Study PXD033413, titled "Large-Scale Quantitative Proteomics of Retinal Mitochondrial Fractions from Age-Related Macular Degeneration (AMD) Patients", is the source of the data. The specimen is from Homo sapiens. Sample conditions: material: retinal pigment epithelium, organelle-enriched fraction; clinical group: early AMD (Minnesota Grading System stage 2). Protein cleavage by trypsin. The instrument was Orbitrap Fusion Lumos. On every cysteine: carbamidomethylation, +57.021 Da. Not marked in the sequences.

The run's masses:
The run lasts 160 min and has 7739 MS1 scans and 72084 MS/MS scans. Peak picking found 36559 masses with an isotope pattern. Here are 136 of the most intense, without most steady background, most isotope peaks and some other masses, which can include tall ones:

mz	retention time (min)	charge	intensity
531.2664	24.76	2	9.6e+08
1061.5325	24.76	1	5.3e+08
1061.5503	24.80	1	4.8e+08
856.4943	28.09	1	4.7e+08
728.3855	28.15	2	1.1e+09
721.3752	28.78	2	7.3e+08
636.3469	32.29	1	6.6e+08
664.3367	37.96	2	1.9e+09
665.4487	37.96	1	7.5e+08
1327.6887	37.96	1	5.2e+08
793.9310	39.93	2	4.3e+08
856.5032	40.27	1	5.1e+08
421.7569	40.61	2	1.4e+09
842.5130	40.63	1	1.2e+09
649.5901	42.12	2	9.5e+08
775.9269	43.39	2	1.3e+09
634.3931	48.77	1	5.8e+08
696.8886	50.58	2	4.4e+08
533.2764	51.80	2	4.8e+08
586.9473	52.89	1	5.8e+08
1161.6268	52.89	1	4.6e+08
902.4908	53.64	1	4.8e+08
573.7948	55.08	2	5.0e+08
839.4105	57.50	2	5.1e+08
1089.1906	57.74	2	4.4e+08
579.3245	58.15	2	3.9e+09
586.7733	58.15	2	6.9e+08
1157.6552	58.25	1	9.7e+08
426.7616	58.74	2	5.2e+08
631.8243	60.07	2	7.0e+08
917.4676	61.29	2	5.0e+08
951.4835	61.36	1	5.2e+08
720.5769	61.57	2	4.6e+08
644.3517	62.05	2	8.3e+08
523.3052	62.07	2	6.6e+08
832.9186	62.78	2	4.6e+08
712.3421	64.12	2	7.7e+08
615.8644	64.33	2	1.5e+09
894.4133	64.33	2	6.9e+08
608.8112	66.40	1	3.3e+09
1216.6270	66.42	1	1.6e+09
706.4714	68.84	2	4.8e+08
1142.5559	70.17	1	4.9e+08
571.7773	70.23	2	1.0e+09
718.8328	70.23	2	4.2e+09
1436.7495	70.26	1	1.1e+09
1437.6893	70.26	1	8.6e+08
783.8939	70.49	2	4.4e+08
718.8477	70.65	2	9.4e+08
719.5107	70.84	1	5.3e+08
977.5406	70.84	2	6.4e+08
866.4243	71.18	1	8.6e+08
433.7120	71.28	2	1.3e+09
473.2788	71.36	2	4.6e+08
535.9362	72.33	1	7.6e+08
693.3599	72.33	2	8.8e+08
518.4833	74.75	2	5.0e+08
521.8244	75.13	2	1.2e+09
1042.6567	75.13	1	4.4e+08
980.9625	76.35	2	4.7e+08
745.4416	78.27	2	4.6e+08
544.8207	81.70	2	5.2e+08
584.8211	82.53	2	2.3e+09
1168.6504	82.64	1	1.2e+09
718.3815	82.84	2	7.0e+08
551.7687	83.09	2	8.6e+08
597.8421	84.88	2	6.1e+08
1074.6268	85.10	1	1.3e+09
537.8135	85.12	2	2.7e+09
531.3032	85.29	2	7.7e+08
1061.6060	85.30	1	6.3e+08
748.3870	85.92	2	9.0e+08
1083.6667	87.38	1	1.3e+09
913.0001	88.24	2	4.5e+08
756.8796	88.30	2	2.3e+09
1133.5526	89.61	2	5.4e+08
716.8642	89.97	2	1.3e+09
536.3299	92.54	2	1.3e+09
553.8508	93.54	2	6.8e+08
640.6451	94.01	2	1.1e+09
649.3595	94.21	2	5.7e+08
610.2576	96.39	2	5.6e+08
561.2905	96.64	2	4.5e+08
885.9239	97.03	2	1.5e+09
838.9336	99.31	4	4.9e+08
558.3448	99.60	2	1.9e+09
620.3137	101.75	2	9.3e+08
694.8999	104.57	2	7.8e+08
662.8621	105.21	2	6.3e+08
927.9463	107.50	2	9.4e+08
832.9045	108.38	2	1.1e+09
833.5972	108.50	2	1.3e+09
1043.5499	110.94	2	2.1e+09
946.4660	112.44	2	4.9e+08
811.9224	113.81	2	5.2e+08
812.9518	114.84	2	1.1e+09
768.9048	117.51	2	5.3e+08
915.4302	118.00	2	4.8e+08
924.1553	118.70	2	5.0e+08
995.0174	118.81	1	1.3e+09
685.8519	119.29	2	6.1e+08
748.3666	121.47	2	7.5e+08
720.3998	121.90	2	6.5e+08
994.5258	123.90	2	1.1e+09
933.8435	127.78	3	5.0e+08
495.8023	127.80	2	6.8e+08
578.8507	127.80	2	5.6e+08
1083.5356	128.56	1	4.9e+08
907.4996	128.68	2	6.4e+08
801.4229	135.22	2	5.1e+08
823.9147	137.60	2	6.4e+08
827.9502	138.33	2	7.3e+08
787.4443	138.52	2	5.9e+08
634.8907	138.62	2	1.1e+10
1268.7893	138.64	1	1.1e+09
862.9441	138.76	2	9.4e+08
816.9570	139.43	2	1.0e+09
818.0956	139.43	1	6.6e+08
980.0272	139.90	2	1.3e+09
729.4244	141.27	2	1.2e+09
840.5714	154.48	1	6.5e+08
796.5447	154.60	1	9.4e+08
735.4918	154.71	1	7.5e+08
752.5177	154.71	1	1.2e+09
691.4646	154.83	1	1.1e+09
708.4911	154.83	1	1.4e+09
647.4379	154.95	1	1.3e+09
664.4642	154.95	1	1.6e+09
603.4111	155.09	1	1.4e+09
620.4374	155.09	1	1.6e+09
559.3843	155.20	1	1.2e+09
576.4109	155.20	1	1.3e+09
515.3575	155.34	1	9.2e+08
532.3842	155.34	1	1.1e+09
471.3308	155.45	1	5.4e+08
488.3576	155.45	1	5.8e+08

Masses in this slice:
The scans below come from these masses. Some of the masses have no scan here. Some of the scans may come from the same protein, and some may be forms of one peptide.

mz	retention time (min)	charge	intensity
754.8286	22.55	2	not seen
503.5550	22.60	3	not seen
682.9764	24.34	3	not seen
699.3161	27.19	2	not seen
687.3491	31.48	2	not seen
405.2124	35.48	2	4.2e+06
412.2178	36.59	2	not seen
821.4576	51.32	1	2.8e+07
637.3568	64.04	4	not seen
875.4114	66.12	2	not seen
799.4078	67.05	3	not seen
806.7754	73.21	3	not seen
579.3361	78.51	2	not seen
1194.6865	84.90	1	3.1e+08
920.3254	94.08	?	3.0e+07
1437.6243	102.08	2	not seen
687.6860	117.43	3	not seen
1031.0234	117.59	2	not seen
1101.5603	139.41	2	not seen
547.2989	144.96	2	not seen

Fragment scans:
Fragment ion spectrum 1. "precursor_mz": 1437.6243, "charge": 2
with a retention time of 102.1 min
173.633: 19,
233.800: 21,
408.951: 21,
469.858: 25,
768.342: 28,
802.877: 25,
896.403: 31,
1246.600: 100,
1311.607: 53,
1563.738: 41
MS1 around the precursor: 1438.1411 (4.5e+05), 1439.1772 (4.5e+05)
Candidate: GLVYMSICGENENCPPGVGACFGQTR at M+1 0.60
From: Cation-independent mannose-6-phosphate receptor (IGF2R, P11717), if the peptide is right
Marked peaks:
- 1246.60: y12
- 896.40: y8
- 768.34: y6

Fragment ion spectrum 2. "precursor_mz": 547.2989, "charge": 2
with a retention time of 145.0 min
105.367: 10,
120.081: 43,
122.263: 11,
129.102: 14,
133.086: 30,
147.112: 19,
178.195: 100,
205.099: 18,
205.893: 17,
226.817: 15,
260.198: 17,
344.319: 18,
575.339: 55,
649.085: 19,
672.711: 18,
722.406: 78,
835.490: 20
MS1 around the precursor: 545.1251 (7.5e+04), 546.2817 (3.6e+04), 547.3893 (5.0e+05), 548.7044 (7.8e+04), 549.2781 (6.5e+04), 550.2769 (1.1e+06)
Candidate: (pyro)-QFLFDSILK 0.99
From: Transcription elongation factor, mitochondrial (TEFM, Q96QE5)
Marked peaks:
- 722.41: y6
- 575.34: y5
- 120.08: F immonium
- 835.49: y7
- 147.11: y1
- 260.20: y2
- 129.10: y1-H2O

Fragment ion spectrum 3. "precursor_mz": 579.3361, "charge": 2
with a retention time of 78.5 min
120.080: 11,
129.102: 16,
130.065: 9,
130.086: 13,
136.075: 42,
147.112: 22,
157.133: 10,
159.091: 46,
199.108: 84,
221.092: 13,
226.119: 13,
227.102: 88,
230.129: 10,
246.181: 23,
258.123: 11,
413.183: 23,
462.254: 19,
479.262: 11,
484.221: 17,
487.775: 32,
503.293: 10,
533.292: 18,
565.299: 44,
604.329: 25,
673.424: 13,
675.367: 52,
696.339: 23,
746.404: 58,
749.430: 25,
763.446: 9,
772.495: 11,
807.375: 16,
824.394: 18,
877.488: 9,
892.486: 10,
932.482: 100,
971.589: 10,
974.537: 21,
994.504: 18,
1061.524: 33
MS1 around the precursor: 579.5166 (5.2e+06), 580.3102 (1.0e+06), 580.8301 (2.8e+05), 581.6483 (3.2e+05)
Candidate: WAQVLTALQK 0.90
From: TBC1 domain family member 14 (TBC1D14, Q9P2M4)
Marked peaks:
- 159.09: W immonium
- 147.11: y1
- 129.10: y1-H2O
- 130.09: y1-NH3
- 673.42: y6
- 772.50: y7
- 258.12: b2
- 230.13: a2
- 971.59: y9
Looks chimeric with: YGIQMPSFSK, 2+, precursor 579.29. Ions: b2 221.09, y5 565.30, y6 696.34, y7 824.39, y9 994.50

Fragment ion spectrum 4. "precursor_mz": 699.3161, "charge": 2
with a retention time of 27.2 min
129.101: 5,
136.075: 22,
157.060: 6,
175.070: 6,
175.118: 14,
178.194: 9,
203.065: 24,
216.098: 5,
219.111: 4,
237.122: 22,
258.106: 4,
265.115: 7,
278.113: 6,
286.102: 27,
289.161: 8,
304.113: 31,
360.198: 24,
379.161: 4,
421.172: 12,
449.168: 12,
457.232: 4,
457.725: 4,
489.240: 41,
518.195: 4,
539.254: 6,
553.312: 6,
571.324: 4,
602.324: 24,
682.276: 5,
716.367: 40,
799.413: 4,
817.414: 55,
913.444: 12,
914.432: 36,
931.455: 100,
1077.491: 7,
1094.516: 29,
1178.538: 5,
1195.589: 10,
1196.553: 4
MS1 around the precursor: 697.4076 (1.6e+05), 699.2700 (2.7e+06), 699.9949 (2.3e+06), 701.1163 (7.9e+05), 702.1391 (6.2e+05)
Candidate: SDTYNTNIEANR 0.99
From: Beta,beta-carotene 15,15'-dioxygenase (BCO1, Q9HAY6)
Marked peaks:
- 931.46: y8
- 817.41: y7
- 489.24: y4
- 716.37: y6
- 914.43: y8-NH3
- 304.11: b3
- 1094.52: y9
- 286.10: b3-H2O
- 602.32: y5
- 360.20: y3
- 203.07: b2
- 136.08: Y immonium
- 237.12: int(TY-CO)
- 175.12: y1
- 449.17: b4-H2O
- 913.44: y8-H2O
- 289.16: y2
- 1077.49: y9-NH3
- 265.12: int(TY)
- 278.11: int(YN)
- 175.07: a2
- 539.25: y9-NH3²⁺
- 216.10: int(NT)
- 1178.54: y10-NH3
- 457.23: y8-H2O²⁺
- 379.16: int(TYN)

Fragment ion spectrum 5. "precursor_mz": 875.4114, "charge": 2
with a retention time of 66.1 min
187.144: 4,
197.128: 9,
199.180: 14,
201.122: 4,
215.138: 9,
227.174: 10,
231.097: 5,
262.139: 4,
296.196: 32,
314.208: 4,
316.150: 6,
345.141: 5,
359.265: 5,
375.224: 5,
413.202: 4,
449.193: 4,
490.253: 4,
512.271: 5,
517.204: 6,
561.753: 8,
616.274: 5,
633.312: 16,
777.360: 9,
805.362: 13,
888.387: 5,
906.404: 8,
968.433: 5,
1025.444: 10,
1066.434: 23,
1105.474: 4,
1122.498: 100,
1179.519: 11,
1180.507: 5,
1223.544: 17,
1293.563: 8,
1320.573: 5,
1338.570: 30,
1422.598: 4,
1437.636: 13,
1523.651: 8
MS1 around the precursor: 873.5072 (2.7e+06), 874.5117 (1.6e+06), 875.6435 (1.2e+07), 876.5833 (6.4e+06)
Candidate: ILTENLCEGTEDLDK 0.99
From: Intermembrane lipid transfer protein VPS13C (VPS13C, Q709C8)
Marked peaks:
- 1066.43: y9
- 199.18: a2
- 1179.52: y10
- 227.17: b2
- 777.36: y7
- 906.40: y8
- 1293.56: y11
- 1523.65: y13
- 517.20: int(ENLC)
- 888.39: y8-H2O
- 345.14: int(TEN)
- 375.22: y3
- 1422.60: y12
- 262.14: y2
- 490.25: y4
Looks chimeric with: LTVVDTPGYGDAINCR, 2+, precursor 875.92. Ions: b2 215.14, b3 314.21, y3 449.19, y5 633.31, y7 805.36, y9 1025.44, y10 1122.50, y11 1223.54, y12 1338.57, y13 1437.64

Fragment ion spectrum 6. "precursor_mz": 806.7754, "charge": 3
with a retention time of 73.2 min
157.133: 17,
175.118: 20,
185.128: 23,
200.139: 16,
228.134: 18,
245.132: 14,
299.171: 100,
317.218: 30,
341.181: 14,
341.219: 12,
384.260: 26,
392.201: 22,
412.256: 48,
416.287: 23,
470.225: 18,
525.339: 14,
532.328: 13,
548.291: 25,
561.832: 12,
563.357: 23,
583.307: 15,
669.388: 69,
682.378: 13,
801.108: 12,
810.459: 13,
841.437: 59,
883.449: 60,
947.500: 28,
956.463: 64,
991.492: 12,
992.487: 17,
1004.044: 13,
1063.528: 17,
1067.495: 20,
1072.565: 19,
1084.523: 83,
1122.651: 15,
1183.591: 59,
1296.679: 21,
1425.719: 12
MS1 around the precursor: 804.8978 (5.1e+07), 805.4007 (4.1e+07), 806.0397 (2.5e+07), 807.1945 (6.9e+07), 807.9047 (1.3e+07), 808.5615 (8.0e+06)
Candidate: IANLLKPDKEIVQDGDHMIIR 0.99
From: Retinol-binding protein 1 (RBP1, P09455)
Marked peaks:
- 299.17: b3
- 1084.52: y9
- 669.39: y5
- 956.46: y8
- 883.45: y15²⁺
- 841.44: y7
- 1183.59: y10
- 412.26: b4
- 947.50: y16²⁺
- 384.26: y3-NH3
- 185.13: b2
- 1296.68: y11
- 175.12: y1
- 1067.50: y9-NH3
- 228.13: int(NL)
- 470.23: y8-NH3²⁺
- 157.13: a2
- 200.14: int(NL-CO)
- 583.31: int(PDKEI)
- 1122.65: b10
- 341.18: int(KPD)
- 525.34: b5
- 245.13: int(MI)
- 532.33: y4
- 1004.04: y17²⁺
- 682.38: int(PDKEIV)
- 341.22: int(NLL)
- 561.83: b10²⁺
- 1425.72: y12
- 801.11: precursor-NH3³⁺

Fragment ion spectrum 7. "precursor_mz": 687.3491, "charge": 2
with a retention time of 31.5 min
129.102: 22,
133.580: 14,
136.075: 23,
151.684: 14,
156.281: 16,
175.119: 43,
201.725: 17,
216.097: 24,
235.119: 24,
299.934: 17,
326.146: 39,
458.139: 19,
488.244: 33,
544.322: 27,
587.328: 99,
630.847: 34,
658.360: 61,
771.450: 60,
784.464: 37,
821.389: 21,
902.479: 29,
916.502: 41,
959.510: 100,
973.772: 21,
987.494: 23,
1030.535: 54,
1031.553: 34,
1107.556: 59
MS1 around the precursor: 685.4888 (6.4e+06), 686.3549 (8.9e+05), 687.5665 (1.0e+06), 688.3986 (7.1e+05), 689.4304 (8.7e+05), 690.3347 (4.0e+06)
Candidate: GASQAGMLAPGTR(cit)R 0.90
From: Calponin-3 (CNN3, Q15417)
Marked peaks:
- 959.51: y9
- 587.33: y5
- 658.36: y6
- 771.45: y7
- 1030.54: y10
- 175.12: y1
- 326.15: b4-H2O
- 902.48: y8
- 216.10: b3

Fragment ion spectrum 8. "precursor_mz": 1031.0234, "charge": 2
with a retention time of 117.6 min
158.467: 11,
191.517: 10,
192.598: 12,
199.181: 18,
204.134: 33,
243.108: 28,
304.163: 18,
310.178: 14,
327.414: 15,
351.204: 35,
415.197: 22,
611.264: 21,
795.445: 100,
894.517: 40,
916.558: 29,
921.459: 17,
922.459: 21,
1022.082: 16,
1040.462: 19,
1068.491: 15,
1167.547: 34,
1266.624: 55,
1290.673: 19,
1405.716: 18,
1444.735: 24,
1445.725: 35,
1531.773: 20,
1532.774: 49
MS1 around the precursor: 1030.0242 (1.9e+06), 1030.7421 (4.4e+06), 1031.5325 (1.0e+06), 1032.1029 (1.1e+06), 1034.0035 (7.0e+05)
Candidate: ILSENVDCHVVPFSLFGK 0.90
From: Palmitoyl thioesterase CPT1C (CPT1C, Q8TCG5)
Marked peaks:
- 795.45: y7
- 1266.62: b11
- 894.52: y8
- 351.20: y3
- 1167.55: b10
- 204.13: y2
- 1290.67: y11
- 1405.72: y12
- 199.18: a2
- 1068.49: b9
Looks chimeric with: ATNQISPAQVQGYFMLYK, 2+, precursor 1030.02. Ions: y2 310.18, b4 415.20, y7 921.46, y12 1444.74, y13 1531.77

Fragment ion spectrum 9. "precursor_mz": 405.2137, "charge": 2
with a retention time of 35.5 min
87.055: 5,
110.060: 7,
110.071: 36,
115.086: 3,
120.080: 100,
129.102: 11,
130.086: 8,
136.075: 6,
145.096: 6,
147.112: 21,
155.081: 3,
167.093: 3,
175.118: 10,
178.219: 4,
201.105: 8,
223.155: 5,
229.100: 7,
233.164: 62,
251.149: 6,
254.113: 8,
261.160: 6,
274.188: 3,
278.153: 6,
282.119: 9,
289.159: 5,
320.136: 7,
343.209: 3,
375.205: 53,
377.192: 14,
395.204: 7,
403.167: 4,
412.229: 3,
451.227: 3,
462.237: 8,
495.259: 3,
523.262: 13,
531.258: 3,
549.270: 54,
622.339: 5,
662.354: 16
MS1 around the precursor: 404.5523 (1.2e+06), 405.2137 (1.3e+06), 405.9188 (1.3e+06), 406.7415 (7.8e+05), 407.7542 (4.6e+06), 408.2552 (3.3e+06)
Candidate: FISSPMK 0.99
From: Cation-independent mannose-6-phosphate receptor (IGF2R, P11717)
Marked peaks:
- 120.08: F immonium
- 233.16: a2
- 549.27: y5
- 375.21: y3
- 147.11: y1
- 662.35: y6
- 129.10: y1-H2O
- 201.11: int(PM-CO)
- 130.09: y1-NH3
- 462.24: y4
- 229.10: int(PM)
- 278.15: y2
- 261.16: b2
- 403.17: int(SSPM)
- 531.26: y5-H2O

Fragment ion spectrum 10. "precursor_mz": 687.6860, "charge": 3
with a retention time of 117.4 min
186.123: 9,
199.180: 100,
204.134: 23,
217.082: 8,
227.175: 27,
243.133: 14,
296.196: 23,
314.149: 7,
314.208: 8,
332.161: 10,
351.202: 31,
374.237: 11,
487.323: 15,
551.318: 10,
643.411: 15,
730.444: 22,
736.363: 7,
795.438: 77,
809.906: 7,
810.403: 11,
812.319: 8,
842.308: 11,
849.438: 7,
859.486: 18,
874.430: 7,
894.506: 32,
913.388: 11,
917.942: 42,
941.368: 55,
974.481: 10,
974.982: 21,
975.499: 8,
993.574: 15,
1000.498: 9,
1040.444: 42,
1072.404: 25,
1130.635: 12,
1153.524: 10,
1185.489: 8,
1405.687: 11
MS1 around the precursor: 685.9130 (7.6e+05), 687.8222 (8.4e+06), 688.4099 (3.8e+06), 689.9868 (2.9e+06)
The same neutral mass as scan 8, at another charge and at about the same time. Shared peaks include scan 8's y2, y3, y7, y8 and y12.
Candidate: ILSENVDCHVVPFSLFGK 0.99
From: Palmitoyl thioesterase CPT1C (CPT1C, Q8TCG5)
Marked peaks:
- 199.18: a2
- 795.44: y7
- 917.94: y16²⁺
- 894.51: y8
- 351.20: y3
- 227.18: b2
- 204.13: y2
- 296.20: b3-H2O
- 974.98: y17²⁺ M+1
- 993.57: y9
- 1130.64: y10
- 810.40: y14²⁺ M+1
- 1405.69: y12
- 974.48: y17²⁺
- 332.16: int(PFS)
- 551.32: y5
- 186.12: y2-H2O
- 217.08: int(SE)
- 314.21: b3
- 314.15: int(PFS-H2O)
- 809.91: y14²⁺
- 874.43: y15²⁺

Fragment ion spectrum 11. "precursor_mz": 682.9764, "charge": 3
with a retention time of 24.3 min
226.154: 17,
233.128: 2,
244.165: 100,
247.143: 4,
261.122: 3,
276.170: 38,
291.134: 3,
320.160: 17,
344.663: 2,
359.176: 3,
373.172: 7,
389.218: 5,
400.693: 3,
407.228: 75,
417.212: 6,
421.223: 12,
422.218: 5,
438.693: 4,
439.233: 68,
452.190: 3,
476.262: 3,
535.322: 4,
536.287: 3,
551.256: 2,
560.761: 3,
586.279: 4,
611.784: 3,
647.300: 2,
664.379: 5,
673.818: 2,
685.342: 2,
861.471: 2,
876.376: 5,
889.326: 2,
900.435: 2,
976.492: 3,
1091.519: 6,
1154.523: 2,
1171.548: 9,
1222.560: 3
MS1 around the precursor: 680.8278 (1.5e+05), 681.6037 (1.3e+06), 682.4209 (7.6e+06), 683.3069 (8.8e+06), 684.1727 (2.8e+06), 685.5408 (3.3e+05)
Candidate: GQHEVHGMP(ox)SANTHNTWK 0.85
From: Stromal cell-derived factor 2-like protein 1 (SDF2L1, Q9HCN8)
Marked peaks:
- 1171.55: y10
- 373.17: b7²⁺
- 417.21: y3-NH3
- 876.38: b8
- 586.28: y10²⁺
- 438.69: b8²⁺
- 452.19: b4
- 900.44: y7
- 344.66: b6²⁺
- 1154.52: y10-NH3
- 685.34: y5
- 551.26: b5

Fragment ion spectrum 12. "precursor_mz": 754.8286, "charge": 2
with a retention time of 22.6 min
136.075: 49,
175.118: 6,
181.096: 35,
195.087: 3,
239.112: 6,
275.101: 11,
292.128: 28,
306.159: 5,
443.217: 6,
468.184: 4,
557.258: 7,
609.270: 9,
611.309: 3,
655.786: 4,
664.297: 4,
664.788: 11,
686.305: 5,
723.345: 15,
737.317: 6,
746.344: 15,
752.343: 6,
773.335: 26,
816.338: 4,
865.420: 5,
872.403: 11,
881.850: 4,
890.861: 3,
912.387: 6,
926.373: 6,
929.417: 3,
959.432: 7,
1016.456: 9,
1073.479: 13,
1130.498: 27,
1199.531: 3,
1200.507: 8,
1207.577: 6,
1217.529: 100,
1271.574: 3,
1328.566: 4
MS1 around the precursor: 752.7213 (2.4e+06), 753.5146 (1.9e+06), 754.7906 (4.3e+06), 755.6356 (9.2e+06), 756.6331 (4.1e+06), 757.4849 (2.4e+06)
Candidate: YQSGGGSVSENHMR 0.99
From: Cytochrome P450 20A1 (CYP20A1, Q6UW02)
Marked peaks:
- 1217.53: y12
- 136.08: Y immonium
- 292.13: b2
- 1130.50: y11
- 773.34: y6
- 1073.48: y10
- 275.10: b2-NH3
- 664.79: y13-NH3²⁺
- 872.40: y7
- 1016.46: y9
- 609.27: y12²⁺
- 1200.51: y12-NH3
- 959.43: y8
- 557.26: y4
- 443.22: y3
- 175.12: y1
- 306.16: y2
- 686.31: y5
- 468.18: int(SENH)
- 664.30: y13-H2O²⁺
- 1328.57: y13-NH3
- 1199.53: y12-H2O

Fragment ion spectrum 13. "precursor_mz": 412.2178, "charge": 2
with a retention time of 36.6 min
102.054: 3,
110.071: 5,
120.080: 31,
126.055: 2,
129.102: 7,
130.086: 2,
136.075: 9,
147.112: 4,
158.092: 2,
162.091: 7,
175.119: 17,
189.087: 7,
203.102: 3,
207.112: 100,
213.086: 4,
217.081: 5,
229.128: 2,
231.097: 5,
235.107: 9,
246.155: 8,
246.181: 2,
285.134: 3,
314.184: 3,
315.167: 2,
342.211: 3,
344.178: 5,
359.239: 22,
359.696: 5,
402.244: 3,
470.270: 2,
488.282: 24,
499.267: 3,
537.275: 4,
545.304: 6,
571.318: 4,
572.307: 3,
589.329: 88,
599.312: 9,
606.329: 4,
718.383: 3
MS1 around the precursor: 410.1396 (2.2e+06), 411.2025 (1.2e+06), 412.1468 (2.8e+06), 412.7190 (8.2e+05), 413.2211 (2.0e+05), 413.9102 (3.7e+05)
Candidate: SFTELAR 0.99
From: Beta,beta-carotene 15,15'-dioxygenase (BCO1, Q9HAY6) (or a close relative)
Marked peaks:
- 207.11: a2
- 589.33: y5
- 120.08: F immonium
- 488.28: y4
- 359.24: y3
- 175.12: y1
- 235.11: b2
- 246.16: y2
- 231.10: int(TE)
- 359.70: y6-H2O²⁺
- 344.18: int(TEL)
- 571.32: y5-H2O
- 213.09: int(TE-H2O)
- 203.10: int(TE-CO)
- 572.31: y5-NH3
- 342.21: y3-NH3
- 718.38: y6-H2O
- 102.05: E immonium
- 158.09: y1-NH3
- 229.13: y2-NH3
- 470.27: y4-H2O

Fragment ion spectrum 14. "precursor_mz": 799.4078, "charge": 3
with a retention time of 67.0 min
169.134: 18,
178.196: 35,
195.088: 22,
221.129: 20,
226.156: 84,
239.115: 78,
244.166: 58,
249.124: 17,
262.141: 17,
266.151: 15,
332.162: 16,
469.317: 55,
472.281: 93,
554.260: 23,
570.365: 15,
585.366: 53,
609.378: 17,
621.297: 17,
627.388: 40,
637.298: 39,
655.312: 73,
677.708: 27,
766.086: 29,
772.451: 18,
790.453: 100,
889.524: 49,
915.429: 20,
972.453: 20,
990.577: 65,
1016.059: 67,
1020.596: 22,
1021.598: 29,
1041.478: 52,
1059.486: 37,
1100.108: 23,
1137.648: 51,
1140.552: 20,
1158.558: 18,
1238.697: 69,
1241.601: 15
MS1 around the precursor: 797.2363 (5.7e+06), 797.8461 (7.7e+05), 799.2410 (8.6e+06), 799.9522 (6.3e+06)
Candidate: THSVETPYGSVTFTVYGTPKPK 0.99
From: Protein NDRG2 (NDRG2, Q9UN36)
Marked peaks:
- 790.45: y7
- 226.16: y2-H2O
- 239.12: b2
- 655.31: b6
- 1238.70: y11
- 990.58: y9
- 244.17: y2
- 469.32: y4
- 1041.48: b10-H2O
- 1137.65: y10
- 889.52: y8
- 627.39: y6
- 637.30: b6-H2O
- 1059.49: b10
- 554.26: b5
- 221.13: int(TF-CO)
- 915.43: b8
- 972.45: b9
- 1140.55: b11-H2O
- 772.45: y7-H2O
- 1158.56: b11
- 621.30: b12-H2O²⁺
- 609.38: y6-H2O
- 249.12: int(TF)
- 570.37: y5
- 1241.60: b12-H2O

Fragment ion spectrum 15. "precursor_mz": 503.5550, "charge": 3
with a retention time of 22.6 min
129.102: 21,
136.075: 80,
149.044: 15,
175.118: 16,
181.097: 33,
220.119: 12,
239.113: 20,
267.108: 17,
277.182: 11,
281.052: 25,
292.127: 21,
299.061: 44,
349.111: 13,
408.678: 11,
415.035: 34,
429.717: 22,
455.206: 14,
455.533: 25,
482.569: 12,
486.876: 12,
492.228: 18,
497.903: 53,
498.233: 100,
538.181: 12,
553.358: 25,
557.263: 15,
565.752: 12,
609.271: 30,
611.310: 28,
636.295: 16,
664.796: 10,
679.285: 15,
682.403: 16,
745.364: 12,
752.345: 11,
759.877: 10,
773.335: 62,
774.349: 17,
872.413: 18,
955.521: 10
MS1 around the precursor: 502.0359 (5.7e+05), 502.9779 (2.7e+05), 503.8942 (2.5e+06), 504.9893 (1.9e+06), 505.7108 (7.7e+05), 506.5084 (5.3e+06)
The same neutral mass as scan 12, at another charge and at about the same time. The peaks in common include scan 12's b2, y1, y4, y6, y7 and y12²⁺.
Candidate: YQSGGGSVSENHMR 0.90
From: Cytochrome P450 20A1 (CYP20A1, Q6UW02)
Marked peaks:
- 136.08: Y immonium
- 773.34: y6
- 609.27: y12²⁺
- 292.13: b2
- 872.41: y7
- 175.12: y1
- 557.26: y4
- 565.75: y11²⁺
- 664.80: y13-NH3²⁺

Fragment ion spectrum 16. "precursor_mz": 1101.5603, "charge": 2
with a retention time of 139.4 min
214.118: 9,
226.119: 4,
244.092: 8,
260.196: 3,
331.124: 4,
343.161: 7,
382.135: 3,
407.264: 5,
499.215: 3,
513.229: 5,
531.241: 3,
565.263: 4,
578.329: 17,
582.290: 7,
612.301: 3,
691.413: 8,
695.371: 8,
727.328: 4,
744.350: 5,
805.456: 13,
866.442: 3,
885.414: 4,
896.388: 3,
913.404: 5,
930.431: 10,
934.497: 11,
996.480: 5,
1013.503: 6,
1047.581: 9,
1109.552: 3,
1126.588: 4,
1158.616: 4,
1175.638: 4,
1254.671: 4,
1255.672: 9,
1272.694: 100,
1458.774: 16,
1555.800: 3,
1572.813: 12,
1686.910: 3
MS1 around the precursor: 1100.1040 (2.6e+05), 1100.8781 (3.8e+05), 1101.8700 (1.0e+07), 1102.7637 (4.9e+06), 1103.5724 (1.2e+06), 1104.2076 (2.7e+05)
Candidate: VNESSLNWPQLENIGNFIK 0.99
From: Calponin-3 (CNN3, Q15417)
Marked peaks:
- 1272.69: y11
- 578.33: y5
- 1458.77: y12
- 805.46: y7
- 1572.81: y13
- 934.50: y8
- 930.43: b8
- 214.12: b2
- 1255.67: y11-NH3
- 1047.58: y9
- 695.37: int(PQLENI)
- 244.09: int(NE)
- 691.41: y6
- 343.16: b3
- 582.29: int(PQLEN)
- 407.26: y3
- 913.40: b8-NH3
- 744.35: b7
- 226.12: int(PQ)
- 727.33: b7-NH3
- 1158.62: y10-NH3
- 331.12: int(NES)
- 1175.64: y10
- 1254.67: y11-H2O
- 499.22: b5-H2O
- 260.20: y2
- 612.30: b6-H2O
- 1555.80: y13-NH3

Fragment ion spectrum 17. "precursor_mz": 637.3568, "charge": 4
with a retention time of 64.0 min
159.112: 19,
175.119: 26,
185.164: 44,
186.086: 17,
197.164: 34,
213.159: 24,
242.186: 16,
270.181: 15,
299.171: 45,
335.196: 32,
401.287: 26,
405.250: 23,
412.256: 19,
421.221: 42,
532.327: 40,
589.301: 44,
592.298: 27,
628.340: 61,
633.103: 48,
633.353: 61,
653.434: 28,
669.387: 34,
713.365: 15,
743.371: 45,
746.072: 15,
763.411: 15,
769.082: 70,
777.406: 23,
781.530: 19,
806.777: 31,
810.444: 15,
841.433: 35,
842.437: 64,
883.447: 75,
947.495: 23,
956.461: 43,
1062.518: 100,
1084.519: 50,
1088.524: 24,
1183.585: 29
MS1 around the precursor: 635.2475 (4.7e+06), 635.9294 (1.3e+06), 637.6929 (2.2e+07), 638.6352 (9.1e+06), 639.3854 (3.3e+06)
Against scan 6, this peptide measures about 128.09 Da heavier. Shared peaks include scan 6's y4, y5, y7, y8, y9, y10, y15²⁺ and y16²⁺. Shifted by that mass: that scan's b5 to 653.43 (b6 here).
Candidate: KIANLLKPDKEIVQDGDHMIIR 0.99
From: Retinol-binding protein 1 (RBP1, P09455)
Marked peaks:
- 883.45: y15²⁺
- 769.08: y20³⁺
- 633.35: precursor-NH3⁴⁺ M+1
- 1084.52: y9
- 633.10: precursor-NH3⁴⁺
- 299.17: int(IAN)
- 589.30: y15³⁺
- 956.46: y8
- 421.22: y7²⁺
- 532.33: y4
- 841.43: y7
- 669.39: y5
- 335.20: y5²⁺
- 806.78: y21³⁺
- 1183.59: y10
- 653.43: b6
- 592.30: y10²⁺
- 401.29: y3
- 175.12: y1
- 777.41: y13²⁺
- 947.50: y16²⁺
- 412.26: int(IANL)
- 781.53: b7
- 186.09: int(AN)
- 242.19: b2
- 713.37: y12²⁺
Looks chimeric with: VLGYVDPVEAGR, 2+, precursor 637.84. Ions: b2 213.16, b3 270.18, y6 628.34, y7 743.37, y8 842.44, y10 1062.52

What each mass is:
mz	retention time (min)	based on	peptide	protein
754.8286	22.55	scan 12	YQSGGGSVSENHMR	CYP20A1
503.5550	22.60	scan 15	YQSGGGSVSENHMR	CYP20A1
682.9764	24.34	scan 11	GQHEVHGMP(ox)SANTHNTWK	SDF2L1
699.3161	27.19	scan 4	SDTYNTNIEANR	BCO1
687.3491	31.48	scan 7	GASQAGMLAPGTR(cit)R	CNN3
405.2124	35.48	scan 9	FISSPMK	IGF2R
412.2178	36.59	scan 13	SFTELAR	BCO1 (or a close relative)
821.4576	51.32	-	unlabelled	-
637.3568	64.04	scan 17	KIANLLKPDKEIVQDGDHMIIR	RBP1
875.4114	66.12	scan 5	ILTENLCEGTEDLDK	VPS13C
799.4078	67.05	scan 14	THSVETPYGSVTFTVYGTPKPK	NDRG2
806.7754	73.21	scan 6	IANLLKPDKEIVQDGDHMIIR	RBP1
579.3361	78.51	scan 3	WAQVLTALQK	TBC1D14
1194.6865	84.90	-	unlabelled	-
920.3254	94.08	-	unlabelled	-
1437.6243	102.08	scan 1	GLVYMSICGENENCPPGVGACFGQTR at M+1 (uncertain)	IGF2R, if the peptide is right
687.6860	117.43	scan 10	ILSENVDCHVVPFSLFGK	CPT1C
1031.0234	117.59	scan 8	ILSENVDCHVVPFSLFGK	CPT1C
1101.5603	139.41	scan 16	VNESSLNWPQLENIGNFIK	CNN3
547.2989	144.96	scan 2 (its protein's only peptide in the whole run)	(pyro)-QFLFDSILK	TEFM (rests on one peptide)

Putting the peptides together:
- Scans 4 and 13: 2 peptides of Beta,beta-carotene 15,15'-dioxygenase (BCO1, Q9HAY6). These scans cover residues 76-87 and 496-502 of its 547 residues. 1 of the peptides could also come from a close relative.
- Scans 6 and 17: 2 peptides of Retinol-binding protein 1 (RBP1, P09455). These scans cover residues 32-53 of its 135 residues.
- Scans 7 and 16: 2 peptides of Calponin-3 (CNN3, Q15417). These scans cover residues 73-91 and 213-226 of its 329 residues.